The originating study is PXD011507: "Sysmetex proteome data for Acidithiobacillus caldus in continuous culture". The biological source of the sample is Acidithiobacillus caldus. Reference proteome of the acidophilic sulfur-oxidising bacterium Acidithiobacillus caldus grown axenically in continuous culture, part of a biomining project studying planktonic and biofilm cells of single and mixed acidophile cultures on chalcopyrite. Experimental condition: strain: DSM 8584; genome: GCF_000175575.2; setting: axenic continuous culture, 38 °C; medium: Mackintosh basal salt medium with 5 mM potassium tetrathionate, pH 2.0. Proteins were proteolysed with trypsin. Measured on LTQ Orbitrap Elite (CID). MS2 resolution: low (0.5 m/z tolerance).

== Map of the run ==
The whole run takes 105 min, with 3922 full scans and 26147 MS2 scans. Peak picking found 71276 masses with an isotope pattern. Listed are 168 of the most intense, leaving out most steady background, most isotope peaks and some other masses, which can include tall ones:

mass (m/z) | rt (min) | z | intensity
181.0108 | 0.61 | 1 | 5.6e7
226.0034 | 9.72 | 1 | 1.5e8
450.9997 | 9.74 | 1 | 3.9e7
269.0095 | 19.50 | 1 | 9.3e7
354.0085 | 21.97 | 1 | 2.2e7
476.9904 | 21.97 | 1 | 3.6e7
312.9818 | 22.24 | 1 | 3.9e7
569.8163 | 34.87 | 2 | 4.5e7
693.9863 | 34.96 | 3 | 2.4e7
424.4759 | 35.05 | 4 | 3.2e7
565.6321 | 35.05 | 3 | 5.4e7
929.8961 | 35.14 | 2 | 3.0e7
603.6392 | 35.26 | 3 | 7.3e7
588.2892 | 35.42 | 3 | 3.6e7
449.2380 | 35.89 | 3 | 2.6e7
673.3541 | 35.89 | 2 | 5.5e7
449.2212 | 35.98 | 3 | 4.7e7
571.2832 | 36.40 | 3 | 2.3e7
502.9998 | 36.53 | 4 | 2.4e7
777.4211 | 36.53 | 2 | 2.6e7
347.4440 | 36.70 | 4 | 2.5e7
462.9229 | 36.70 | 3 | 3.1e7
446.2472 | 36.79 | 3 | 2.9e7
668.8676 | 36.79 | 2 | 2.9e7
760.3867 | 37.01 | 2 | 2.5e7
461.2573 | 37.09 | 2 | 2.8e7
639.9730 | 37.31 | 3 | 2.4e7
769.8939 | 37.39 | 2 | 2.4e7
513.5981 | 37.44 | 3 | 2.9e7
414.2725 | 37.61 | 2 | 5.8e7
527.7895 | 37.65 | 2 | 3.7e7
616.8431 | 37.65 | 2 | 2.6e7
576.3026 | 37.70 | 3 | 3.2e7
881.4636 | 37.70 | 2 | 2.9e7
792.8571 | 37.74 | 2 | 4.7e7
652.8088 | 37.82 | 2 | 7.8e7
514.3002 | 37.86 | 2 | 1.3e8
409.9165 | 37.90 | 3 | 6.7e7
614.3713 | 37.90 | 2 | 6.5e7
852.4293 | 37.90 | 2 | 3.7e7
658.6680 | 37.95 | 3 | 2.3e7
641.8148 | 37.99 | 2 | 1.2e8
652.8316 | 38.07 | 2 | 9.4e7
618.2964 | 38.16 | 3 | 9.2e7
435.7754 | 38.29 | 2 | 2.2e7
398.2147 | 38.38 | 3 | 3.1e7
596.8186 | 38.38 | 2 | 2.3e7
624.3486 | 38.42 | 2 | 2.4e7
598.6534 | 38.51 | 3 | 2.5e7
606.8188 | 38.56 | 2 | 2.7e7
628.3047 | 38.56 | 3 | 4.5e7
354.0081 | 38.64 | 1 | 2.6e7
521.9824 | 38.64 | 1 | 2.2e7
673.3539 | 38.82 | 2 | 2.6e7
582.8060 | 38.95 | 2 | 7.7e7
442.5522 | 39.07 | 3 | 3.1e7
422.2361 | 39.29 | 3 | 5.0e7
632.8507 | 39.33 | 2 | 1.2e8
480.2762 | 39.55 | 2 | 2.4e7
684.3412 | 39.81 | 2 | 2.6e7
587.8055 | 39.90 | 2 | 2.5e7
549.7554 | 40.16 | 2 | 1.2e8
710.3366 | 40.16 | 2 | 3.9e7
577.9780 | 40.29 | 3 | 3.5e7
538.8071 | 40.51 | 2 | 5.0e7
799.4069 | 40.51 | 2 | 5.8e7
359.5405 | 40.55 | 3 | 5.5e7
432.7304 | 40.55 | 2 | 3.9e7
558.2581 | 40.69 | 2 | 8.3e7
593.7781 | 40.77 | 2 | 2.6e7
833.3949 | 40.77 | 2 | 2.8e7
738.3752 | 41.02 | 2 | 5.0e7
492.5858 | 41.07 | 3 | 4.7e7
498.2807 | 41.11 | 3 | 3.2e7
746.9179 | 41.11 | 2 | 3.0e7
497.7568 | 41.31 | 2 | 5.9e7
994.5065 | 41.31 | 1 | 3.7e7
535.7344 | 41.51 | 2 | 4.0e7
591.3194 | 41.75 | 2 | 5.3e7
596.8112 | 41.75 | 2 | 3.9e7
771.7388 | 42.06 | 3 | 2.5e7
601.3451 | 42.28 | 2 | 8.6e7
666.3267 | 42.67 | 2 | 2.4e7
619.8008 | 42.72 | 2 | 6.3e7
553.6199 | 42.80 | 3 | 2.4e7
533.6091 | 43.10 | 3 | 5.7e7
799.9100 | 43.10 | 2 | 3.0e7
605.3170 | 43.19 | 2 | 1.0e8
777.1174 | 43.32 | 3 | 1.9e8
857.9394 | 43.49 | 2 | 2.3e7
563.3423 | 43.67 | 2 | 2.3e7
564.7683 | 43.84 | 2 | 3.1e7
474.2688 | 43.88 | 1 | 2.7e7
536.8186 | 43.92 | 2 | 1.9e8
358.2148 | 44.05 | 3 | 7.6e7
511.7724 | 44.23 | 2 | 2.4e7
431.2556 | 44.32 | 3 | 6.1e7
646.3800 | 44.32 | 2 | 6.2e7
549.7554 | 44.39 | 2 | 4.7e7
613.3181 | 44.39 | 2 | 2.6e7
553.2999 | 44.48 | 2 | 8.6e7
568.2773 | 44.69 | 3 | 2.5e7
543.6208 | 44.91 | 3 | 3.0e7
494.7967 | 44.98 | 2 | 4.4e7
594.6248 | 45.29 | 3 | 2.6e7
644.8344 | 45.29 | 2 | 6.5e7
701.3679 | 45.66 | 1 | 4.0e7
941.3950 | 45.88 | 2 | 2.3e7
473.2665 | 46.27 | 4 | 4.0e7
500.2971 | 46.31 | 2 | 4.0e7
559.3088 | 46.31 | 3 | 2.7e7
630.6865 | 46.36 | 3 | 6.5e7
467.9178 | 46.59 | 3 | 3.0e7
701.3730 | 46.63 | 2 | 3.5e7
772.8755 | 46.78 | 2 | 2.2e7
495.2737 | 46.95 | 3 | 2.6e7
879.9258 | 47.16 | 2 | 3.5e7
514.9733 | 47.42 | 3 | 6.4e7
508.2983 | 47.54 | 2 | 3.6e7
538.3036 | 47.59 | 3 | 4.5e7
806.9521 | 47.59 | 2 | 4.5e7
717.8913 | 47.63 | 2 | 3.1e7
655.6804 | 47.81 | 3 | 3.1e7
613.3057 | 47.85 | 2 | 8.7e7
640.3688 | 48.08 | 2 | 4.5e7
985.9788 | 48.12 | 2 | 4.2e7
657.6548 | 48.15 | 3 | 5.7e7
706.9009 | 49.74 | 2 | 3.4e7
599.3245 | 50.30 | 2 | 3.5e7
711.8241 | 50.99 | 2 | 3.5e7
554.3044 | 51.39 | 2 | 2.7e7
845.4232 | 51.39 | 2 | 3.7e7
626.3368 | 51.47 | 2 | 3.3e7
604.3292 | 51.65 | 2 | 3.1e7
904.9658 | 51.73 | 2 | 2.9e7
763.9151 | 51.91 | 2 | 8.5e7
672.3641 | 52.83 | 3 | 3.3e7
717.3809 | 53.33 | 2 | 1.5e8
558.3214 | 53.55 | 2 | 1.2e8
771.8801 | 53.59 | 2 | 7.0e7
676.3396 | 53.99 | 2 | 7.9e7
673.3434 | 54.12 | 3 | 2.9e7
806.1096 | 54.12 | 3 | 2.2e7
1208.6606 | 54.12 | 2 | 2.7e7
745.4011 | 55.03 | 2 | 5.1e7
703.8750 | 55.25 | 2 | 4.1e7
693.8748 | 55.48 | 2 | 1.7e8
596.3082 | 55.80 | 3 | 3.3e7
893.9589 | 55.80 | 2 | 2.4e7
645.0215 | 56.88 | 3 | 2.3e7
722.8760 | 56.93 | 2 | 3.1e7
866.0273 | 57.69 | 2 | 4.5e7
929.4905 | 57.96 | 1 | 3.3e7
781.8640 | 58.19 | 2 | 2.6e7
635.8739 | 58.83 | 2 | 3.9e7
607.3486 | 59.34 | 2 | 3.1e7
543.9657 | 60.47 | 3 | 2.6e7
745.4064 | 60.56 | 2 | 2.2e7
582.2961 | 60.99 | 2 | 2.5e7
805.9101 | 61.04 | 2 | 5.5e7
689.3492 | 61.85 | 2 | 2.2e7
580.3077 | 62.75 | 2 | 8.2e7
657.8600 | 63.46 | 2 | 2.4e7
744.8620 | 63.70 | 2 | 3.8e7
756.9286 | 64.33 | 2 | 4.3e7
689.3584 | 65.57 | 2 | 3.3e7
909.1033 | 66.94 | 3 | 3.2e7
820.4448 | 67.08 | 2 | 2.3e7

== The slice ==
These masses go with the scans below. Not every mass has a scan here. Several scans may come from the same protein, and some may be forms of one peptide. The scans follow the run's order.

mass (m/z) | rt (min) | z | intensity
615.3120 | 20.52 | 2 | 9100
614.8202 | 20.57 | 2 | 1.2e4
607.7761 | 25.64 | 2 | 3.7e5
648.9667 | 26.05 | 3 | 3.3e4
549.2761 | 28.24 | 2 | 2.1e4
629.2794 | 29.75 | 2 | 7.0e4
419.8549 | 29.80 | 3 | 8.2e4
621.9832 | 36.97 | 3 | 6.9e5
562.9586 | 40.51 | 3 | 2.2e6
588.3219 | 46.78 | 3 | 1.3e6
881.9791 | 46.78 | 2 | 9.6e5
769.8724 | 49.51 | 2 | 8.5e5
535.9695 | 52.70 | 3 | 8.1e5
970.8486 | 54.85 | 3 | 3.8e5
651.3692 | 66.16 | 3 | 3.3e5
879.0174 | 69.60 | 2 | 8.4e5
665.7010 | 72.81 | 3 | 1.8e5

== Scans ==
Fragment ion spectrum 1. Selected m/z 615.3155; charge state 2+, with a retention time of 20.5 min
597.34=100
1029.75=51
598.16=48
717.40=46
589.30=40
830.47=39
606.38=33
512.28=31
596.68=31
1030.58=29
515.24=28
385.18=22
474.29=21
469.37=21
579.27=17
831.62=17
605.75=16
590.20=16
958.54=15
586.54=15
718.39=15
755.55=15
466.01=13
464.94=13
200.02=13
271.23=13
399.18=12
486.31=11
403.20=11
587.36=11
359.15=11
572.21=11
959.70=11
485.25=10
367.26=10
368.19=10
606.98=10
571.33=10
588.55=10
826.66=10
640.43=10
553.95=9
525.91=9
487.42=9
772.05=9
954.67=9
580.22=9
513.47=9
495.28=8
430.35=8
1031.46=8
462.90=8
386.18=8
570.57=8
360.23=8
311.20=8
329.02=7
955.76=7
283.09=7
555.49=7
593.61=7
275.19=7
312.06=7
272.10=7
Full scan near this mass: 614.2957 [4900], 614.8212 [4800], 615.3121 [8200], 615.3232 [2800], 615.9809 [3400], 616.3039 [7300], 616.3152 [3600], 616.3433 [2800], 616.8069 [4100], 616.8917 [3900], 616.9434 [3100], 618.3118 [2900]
Matched peaks: 200.02 is b2, 271.23 is b3, 275.19 is y2, 385.18 is y3-H2O, 386.18 is y3-H2O isotope, 399.18 is b4, 403.20 is y3, 474.29 is y4, 495.28 is b5-NH3, 512.28 is b5, 513.47 is b5 isotope, 571.33 is y5-H2O, 589.30 is y5, 590.20 is y5 isotope, 605.75 is precursor-H2O++, 640.43 is b6, 717.40 is y6, 718.39 is y6 isotope, 830.47 is y7, 831.62 is y7 isotope, 958.54 is y8, 959.70 is y8 isotope, 1029.75 is y9, 1030.58 is y9 isotope
Top hit: AQAQLQDAQQK as its M+1 isotope, probability 90%
Source protein: Exodeoxyribonuclease 7 small subunit (xseB, A0A1E7Z0X9)

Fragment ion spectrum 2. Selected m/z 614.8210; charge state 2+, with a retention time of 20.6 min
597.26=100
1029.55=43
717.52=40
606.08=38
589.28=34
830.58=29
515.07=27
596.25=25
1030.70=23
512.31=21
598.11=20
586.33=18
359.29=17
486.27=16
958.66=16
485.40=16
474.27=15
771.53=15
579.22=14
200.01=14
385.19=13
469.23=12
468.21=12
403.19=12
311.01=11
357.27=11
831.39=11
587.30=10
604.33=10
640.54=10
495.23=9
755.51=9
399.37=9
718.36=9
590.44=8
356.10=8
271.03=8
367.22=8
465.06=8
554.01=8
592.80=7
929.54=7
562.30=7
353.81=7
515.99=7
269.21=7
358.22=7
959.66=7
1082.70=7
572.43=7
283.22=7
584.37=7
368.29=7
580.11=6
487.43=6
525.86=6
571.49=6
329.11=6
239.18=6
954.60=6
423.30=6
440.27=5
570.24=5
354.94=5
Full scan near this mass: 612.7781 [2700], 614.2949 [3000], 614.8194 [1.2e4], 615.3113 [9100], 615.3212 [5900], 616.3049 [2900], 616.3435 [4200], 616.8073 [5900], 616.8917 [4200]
Matched peaks: 200.01 is b2, 271.03 is b3, 359.29 is y6++, 385.19 is y3-H2O, 403.19 is y3, 474.27 is y4, 495.23 is b5-NH3, 512.31 is b5, 579.22 is y10++, 589.28 is y5, 590.44 is y5 isotope, 606.08 is precursor-H2O++, 717.52 is y6, 718.36 is y6 isotope, 755.51 is b7, 830.58 is y7, 831.39 is y7 isotope, 954.60 is b9, 1029.55 is y9, 1030.70 is y9 isotope
Top hit: AQAQLQDAQQK, probability 99%
Source protein: Exodeoxyribonuclease 7 small subunit (xseB, A0A1E7Z0X9)

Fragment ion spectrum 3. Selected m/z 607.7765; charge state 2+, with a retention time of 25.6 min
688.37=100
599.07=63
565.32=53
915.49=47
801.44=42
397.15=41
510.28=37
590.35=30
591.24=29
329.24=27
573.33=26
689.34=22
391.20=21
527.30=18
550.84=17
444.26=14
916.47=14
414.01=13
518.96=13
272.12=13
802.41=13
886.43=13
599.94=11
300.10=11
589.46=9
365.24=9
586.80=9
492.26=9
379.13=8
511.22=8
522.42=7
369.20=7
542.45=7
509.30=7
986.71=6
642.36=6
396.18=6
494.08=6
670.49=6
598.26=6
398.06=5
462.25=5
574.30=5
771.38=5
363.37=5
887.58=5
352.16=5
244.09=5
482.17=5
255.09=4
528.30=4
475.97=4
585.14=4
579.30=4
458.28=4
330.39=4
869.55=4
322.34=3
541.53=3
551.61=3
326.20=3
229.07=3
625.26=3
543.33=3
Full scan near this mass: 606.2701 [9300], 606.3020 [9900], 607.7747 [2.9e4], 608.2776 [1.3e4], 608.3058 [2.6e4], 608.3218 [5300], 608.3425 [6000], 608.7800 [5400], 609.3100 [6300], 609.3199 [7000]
Matched peaks: 229.07 is b4, 255.09 is y2-NH3, 272.12 is y2, 300.10 is b5, 329.24 is y3, 396.18 is b6-H2O, 397.15 is b6-NH3, 398.06 is b6-NH3 isotope, 444.26 is y4, 458.28 is y8++, 509.30 is b7-H2O, 510.28 is b7-NH3, 511.22 is b7-NH3 isotope, 522.42 is y10++, 527.30 is b7, 528.30 is b7 isotope, 550.84 is y11++, 573.33 is y5, 574.30 is y5 isotope, 579.30 is y12++, 599.07 is precursor-H2O++, 625.26 is b8-NH3, 642.36 is b8, 688.37 is y6, 689.34 is y6 isotope, 771.38 is b9, 801.44 is y7, 802.41 is y7 isotope, 886.43 is b10, 887.58 is b10 isotope, 915.49 is y8, 916.47 is y8 isotope
Top hit: GGGGANLDEDGPR, probability 99%
Source protein: Single-stranded DNA-binding protein (BAE27_01465, A0A1E7YQP3)

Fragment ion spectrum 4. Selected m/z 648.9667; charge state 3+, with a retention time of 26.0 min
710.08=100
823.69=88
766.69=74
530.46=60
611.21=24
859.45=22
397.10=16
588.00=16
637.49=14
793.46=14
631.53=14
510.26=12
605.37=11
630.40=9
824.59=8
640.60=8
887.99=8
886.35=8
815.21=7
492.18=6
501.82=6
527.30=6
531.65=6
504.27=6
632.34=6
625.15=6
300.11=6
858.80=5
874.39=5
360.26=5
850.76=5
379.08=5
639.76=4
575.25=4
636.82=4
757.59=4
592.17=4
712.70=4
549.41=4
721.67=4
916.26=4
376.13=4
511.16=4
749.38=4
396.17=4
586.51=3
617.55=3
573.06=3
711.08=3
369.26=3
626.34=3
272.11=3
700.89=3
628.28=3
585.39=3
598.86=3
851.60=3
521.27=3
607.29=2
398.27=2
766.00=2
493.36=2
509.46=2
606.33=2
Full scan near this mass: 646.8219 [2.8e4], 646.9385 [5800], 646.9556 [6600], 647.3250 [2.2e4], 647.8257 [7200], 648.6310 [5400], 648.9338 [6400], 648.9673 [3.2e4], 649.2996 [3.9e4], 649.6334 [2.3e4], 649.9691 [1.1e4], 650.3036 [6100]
Against scan 3, the neutral mass is about 730.34 Da heavier. The peaks in common include that scan's b5, b7 and b10. Shifted by that mass, divided by the ion's charge: that scan's y8++ to 823.69 (y17++ here).
Matched peaks: 300.11 is b5, 376.13 is y4, 397.10 is b6-NH3, 398.27 is b6-NH3 isotope, 504.27 is y6, 510.26 is b7-NH3, 511.16 is b7-NH3 isotope, 527.30 is b7, 530.46 is y12++, 575.25 is y7, 588.00 is y13++, 611.21 is y20+++, 630.40 is y21+++, 710.08 is y15++, 749.38 is y9, 766.69 is y16++, 823.69 is y17++, 886.35 is b10
Top hit: GGGGANLDEDGPRSSAGAGSGR, probability 99%
Source protein: Single-stranded DNA-binding protein (BAE27_01465, A0A1E7YQP3)

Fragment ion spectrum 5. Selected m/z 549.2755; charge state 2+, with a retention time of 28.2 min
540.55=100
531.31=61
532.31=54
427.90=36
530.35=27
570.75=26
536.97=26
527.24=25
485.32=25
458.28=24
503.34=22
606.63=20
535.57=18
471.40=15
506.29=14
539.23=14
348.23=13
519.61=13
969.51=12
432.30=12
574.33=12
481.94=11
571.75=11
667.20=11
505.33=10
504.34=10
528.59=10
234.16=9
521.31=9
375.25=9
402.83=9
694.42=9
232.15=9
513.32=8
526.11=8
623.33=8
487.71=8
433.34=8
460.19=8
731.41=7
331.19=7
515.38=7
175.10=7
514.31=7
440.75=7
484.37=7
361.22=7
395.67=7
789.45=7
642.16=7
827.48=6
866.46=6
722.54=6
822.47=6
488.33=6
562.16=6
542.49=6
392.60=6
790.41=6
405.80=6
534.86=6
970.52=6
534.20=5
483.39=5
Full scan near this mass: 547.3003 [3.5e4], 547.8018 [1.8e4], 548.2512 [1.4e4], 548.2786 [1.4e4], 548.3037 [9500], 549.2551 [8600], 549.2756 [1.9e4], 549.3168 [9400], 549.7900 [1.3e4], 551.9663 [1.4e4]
Matched peaks: 175.10 is y1, 232.15 is y2, 361.22 is y3, 458.28 is b5-NH3, 460.19 is y4, 485.32 is y9++, 540.55 is precursor-H2O++, 623.33 is y5, 694.42 is y6, 866.46 is b8, 969.51 is y9, 970.52 is y9 isotope
Top hit: KGSMAYVEGR, probability 99%
Source protein: Single-stranded DNA-binding protein (BAE27_01465, A0A1E7YQP3)

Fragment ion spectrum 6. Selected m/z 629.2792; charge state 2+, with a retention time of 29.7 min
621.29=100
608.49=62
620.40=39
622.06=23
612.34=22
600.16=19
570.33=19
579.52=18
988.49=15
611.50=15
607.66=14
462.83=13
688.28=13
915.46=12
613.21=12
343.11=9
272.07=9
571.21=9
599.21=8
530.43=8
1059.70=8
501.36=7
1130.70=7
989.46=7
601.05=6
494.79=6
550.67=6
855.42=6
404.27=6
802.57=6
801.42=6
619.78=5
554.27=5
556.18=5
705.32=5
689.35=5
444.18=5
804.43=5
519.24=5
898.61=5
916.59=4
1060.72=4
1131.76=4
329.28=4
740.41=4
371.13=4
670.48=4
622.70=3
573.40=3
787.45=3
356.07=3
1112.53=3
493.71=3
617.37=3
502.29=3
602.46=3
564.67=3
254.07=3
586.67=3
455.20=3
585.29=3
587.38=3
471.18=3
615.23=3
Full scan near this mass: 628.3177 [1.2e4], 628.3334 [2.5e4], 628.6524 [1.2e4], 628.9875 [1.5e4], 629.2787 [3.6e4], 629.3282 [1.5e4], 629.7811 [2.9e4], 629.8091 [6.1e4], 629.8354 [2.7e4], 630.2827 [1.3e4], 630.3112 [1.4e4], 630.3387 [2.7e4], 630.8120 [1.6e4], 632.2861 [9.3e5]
Relative to scan 3, the neutral mass is about 43.01 Da heavier. Recurring here: that scan's y3, y4, y5, y6, y7, y8 and y12++. Shifted by that mass: that scan's b5 to 343.11, b7 to 570.33.
Matched peaks: 272.07 is b4 or y2, 329.28 is y3, 343.11 is b5, 444.18 is y4, 556.18 is y5-NH3, 570.33 is b7, 571.21 is b7 isotope, 573.40 is y5, 579.52 is y12++, 620.40 is precursor-H2O++, 688.28 is y6, 689.35 is y6 isotope, 801.42 is y7, 915.46 is y8, 916.59 is y8 isotope
Top hit: (+43.01)-GGGGANLDEDGPR, probability 90%
Source protein: Single-stranded DNA-binding protein (BAE27_01465, A0A1E7YQP3)

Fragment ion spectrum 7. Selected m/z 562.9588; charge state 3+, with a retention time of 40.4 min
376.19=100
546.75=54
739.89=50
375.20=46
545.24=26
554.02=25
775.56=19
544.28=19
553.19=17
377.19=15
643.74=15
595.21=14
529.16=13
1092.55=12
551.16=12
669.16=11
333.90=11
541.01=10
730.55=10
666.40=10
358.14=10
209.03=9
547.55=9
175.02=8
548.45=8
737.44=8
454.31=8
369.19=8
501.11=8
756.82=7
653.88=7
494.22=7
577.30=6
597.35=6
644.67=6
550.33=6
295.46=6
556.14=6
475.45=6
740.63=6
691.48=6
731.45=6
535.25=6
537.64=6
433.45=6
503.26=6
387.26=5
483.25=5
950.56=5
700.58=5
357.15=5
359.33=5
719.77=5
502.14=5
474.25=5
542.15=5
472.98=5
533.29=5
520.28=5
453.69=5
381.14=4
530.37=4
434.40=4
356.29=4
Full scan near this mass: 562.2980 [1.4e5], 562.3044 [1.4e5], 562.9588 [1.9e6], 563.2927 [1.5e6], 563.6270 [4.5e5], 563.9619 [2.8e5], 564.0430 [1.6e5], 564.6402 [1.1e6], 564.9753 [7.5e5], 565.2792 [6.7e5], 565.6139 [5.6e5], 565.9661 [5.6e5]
Matched peaks: 175.02 is y1, 209.03 is b2, 333.90 is y5++, 369.19 is y6++, 381.14 is b4, 494.22 is b5, 529.16 is y4, 546.75 is y9++, 577.30 is b6-H2O, 595.21 is b6, 597.35 is y10++, 643.74 is b12++, 653.88 is y11++, 666.40 is y5, 737.44 is y6, 739.89 is y13++, 756.82 is b14++, 775.56 is y14++, 1092.55 is y9
Top hit: HAGDLTPEEAHQLLR, probability 99%
Source protein: Sulfurtransferase (BAE27_04055, A0A1E7YTZ9)

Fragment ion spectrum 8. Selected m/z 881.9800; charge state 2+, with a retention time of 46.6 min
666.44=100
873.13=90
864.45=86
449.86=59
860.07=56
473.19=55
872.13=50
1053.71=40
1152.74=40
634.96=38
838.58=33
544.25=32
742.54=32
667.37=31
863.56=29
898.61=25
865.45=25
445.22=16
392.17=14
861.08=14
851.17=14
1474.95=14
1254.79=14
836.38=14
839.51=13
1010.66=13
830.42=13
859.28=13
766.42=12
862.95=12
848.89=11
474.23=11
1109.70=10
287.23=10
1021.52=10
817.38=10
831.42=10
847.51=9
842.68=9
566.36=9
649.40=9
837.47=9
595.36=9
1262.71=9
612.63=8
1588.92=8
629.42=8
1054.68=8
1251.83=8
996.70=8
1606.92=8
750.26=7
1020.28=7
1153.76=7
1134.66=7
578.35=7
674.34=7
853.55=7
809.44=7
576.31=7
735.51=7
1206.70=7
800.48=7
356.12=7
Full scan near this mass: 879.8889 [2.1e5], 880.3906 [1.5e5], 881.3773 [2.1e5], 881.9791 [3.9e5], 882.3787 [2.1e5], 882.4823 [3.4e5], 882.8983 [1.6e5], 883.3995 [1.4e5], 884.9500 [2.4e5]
Matched peaks: 449.86 is y8++, 566.36 is a5, 576.31 is b5-H2O, 629.42 is y6, 634.96 is y12++, 742.54 is y7, 766.42 is b14++, 800.48 is y15++, 847.51 is b8-H2O, 873.13 is precursor-H2O++, 898.61 is y8, 996.70 is y9-NH3, 1021.52 is b9, 1134.66 is b10, 1152.74 is y11-NH3, 1153.76 is y11-NH3 isotope, 1251.83 is y12-NH3, 1262.71 is b11, 1474.95 is b13, 1588.92 is b15
Top hit: YTTEVVGDRLQLVGGR, probability 99%
Source protein: Single-stranded DNA-binding protein (BAE27_01465, A0A1E7YQP3)

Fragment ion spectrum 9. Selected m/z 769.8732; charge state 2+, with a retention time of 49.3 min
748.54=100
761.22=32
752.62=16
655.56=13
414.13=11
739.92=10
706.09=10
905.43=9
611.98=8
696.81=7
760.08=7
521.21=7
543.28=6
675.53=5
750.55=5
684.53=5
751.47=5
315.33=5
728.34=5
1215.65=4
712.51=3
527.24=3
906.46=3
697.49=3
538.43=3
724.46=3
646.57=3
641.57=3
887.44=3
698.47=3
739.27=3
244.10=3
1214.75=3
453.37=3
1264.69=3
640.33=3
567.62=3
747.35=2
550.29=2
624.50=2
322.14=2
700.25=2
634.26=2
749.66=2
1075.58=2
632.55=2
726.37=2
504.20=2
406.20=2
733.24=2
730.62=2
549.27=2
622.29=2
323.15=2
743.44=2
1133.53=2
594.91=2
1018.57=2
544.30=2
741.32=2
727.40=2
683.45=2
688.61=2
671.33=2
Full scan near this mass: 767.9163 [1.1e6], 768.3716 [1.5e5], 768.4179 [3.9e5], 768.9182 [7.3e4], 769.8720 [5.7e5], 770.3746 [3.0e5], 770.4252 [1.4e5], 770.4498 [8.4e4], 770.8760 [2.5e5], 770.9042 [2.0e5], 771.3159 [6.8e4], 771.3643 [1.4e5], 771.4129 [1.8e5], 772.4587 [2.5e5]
Matched peaks: no assignments
Top hit: unassigned

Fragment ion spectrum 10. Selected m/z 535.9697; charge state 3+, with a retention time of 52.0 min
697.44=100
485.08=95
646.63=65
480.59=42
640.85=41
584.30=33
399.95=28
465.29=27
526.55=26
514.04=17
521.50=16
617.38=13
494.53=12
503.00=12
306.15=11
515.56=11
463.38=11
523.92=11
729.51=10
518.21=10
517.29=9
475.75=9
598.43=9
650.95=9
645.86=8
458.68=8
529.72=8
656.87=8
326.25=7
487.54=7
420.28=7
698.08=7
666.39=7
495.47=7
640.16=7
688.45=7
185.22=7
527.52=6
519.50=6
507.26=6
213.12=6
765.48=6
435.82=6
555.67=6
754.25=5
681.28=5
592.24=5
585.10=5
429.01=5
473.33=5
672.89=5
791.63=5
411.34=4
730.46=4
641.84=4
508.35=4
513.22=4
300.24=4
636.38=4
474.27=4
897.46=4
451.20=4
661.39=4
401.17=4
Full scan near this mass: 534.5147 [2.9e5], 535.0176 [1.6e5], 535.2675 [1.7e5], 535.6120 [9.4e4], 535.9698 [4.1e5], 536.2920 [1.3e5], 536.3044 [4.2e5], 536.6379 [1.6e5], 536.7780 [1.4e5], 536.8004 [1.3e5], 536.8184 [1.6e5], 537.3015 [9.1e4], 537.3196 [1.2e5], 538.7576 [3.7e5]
Matched peaks: 185.22 is a2, 213.12 is b2, 306.15 is y2, 326.25 is b3, 465.29 is y12+++, 480.59 is b9++, 503.00 is y13+++, 584.30 is y10++, 640.85 is y11++, 650.95 is b12++, 697.44 is y12++
Top hit: VILLGHLGRDPEMR, probability 99%
Source protein: Single-stranded DNA-binding protein (BAE27_01465, A0A1E7YQP3)

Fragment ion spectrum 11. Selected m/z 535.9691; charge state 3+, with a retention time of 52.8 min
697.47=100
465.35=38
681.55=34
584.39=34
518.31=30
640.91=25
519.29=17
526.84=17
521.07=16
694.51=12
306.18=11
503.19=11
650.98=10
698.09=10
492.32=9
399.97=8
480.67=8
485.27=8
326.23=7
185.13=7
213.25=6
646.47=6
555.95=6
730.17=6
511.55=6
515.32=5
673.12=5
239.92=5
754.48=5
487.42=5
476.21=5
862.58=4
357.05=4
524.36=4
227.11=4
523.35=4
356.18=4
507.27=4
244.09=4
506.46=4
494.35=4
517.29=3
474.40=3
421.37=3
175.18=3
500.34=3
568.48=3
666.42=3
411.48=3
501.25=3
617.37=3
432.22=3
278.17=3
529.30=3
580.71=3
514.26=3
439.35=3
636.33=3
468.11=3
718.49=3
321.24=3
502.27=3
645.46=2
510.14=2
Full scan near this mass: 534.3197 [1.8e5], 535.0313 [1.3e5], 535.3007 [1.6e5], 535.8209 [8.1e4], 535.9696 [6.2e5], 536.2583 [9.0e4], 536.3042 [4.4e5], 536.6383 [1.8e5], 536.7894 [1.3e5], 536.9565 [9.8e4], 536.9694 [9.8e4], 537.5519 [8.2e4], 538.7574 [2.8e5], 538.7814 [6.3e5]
Same precursor as scan 10. Shared peaks include that scan's b9++, b12++, y2, y10++, y11++, y12++, y12+++ and y13+++.
Matched peaks: 175.18 is y1, 185.13 is a2, 213.25 is b2, 306.18 is y2, 326.23 is b3, 439.35 is b4, 465.35 is y12+++, 480.67 is b9++, 487.42 is y8++, 503.19 is y13+++, 514.26 is y4-H2O, 555.95 is y9++, 584.39 is y10++, 640.91 is y11++, 650.98 is b12++, 697.47 is y12++
Top hit: VILLGHLGRDPEMR, probability 99%
Source protein: Single-stranded DNA-binding protein (BAE27_01465, A0A1E7YQP3)

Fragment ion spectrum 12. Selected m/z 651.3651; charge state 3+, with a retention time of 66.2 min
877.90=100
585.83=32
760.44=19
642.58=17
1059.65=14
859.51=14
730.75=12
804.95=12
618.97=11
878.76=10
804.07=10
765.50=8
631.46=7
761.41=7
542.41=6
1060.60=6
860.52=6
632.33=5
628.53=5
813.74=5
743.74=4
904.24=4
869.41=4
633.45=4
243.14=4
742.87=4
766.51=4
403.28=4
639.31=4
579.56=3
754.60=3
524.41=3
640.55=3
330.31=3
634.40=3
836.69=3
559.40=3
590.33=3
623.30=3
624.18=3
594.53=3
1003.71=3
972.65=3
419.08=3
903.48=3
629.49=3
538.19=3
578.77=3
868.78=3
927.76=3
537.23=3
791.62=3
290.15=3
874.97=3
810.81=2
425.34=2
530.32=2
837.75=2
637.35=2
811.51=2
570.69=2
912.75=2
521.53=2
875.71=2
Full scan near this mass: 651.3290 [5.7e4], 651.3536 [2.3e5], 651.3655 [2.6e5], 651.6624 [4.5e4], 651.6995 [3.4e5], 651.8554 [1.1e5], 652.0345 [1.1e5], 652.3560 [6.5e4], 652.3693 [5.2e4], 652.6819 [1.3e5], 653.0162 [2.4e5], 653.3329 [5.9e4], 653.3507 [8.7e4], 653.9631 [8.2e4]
Matched peaks: 594.53 is b11++, 730.75 is y13++, 765.50 is y6, 766.51 is y6 isotope, 804.07 is y14++, 877.90 is y15++
Top hit: VVFFGRPAEIAGEYLRK, probability 99%
Source protein: Single-stranded DNA-binding protein (BAE27_01465, A0A1E7YQP3)

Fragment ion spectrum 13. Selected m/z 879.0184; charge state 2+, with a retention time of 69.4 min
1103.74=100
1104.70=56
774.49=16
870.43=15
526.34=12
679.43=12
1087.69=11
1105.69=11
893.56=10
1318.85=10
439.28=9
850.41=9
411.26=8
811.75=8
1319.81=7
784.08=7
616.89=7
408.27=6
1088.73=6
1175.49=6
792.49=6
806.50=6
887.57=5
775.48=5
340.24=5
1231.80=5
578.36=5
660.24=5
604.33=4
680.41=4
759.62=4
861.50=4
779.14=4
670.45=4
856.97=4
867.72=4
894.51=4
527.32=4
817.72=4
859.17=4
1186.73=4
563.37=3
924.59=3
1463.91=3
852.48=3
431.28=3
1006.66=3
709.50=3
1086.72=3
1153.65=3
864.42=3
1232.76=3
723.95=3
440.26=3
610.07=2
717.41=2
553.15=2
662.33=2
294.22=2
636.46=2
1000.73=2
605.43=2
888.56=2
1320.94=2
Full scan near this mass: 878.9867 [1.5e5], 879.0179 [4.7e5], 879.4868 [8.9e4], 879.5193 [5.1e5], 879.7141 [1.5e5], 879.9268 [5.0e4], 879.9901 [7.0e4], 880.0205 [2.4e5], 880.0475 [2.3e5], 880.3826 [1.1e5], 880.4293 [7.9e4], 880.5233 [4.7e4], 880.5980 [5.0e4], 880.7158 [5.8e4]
Matched peaks: no assignments
Top hit: unidentified

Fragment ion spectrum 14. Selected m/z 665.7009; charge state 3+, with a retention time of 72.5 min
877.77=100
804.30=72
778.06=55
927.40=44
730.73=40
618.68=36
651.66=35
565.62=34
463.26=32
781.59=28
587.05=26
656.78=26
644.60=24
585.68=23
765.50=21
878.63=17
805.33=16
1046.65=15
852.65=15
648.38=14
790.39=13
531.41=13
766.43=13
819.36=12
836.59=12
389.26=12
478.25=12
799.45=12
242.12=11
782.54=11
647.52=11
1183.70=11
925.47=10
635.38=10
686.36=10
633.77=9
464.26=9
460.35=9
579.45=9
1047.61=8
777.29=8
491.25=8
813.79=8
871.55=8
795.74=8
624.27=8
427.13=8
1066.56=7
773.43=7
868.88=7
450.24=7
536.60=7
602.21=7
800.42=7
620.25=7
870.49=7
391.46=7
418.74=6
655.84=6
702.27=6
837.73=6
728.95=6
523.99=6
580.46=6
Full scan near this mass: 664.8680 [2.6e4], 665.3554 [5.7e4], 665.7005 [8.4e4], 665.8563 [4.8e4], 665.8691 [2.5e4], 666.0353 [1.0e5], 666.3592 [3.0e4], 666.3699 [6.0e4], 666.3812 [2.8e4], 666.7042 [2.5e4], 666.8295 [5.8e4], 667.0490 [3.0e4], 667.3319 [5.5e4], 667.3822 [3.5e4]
Relative to scan 12, this peptide measures about 43.01 Da heavier. Shared peaks include that scan's y6, y13++, y14++ and y15++.
Matched peaks: 242.12 is b2, 389.26 is b3, 418.74 is y7++, 523.99 is b9++, 579.45 is y4, 585.68 is y15+++, 618.68 is y16+++, 624.27 is y11++, 635.38 is b12-H2O++, 644.60 is b12++, 702.27 is y12++, 730.73 is y13++, 765.50 is y6, 766.43 is y6 isotope, 781.59 is b14-H2O++, 790.39 is b14++, 804.30 is y14++, 836.59 is y7, 837.73 is y7 isotope, 877.77 is y15++, 925.47 is b16++, 927.40 is y16++, 1046.65 is b9, 1047.61 is b9 isotope
Top hit: (+43.01)-VVFFGRPAEIAGEYLRK, probability 80%
Source protein: Single-stranded DNA-binding protein (BAE27_01465, A0A1E7YQP3), if the peptide is right

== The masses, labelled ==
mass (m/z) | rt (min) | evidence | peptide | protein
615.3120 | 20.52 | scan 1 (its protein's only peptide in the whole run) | AQAQLQDAQQK as its M+1 isotope | xseB (rests on one peptide)
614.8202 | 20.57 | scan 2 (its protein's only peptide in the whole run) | AQAQLQDAQQK | xseB (rests on one peptide)
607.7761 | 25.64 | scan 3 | GGGGANLDEDGPR | Single-stranded DNA-binding protein (A0A1E7YQP3)
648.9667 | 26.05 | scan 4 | GGGGANLDEDGPRSSAGAGSGR | Single-stranded DNA-binding protein (A0A1E7YQP3)
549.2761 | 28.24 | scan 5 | KGSMAYVEGR | Single-stranded DNA-binding protein (A0A1E7YQP3)
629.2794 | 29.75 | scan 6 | (+43.01)-GGGGANLDEDGPR | Single-stranded DNA-binding protein (A0A1E7YQP3)
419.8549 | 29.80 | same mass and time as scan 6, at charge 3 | (+43.01)-GGGGANLDEDGPR | Single-stranded DNA-binding protein (A0A1E7YQP3)
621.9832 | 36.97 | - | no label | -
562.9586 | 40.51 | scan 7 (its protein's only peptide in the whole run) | HAGDLTPEEAHQLLR | Sulfurtransferase (A0A1E7YTZ9) (rests on one peptide)
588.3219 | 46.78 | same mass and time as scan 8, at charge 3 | YTTEVVGDRLQLVGGR | Single-stranded DNA-binding protein (A0A1E7YQP3)
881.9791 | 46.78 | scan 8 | YTTEVVGDRLQLVGGR | Single-stranded DNA-binding protein (A0A1E7YQP3)
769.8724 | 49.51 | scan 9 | no label | -
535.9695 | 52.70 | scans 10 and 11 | VILLGHLGRDPEMR | Single-stranded DNA-binding protein (A0A1E7YQP3)
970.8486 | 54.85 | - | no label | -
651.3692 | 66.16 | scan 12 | VVFFGRPAEIAGEYLRK | Single-stranded DNA-binding protein (A0A1E7YQP3)
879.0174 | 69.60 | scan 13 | no label | -
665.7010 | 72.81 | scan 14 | (+43.01)-VVFFGRPAEIAGEYLRK (uncertain) | Single-stranded DNA-binding protein (A0A1E7YQP3), if the peptide is right

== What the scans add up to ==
- Scans 3, 4, 5, 6, 8, 10, 11 and 12: 6 peptides of Single-stranded DNA-binding protein (BAE27_01465, A0A1E7YQP3). These scans cover residues 7-20, 55-80 and 95-132 of its 151 residues. Scan 14 may belong here too.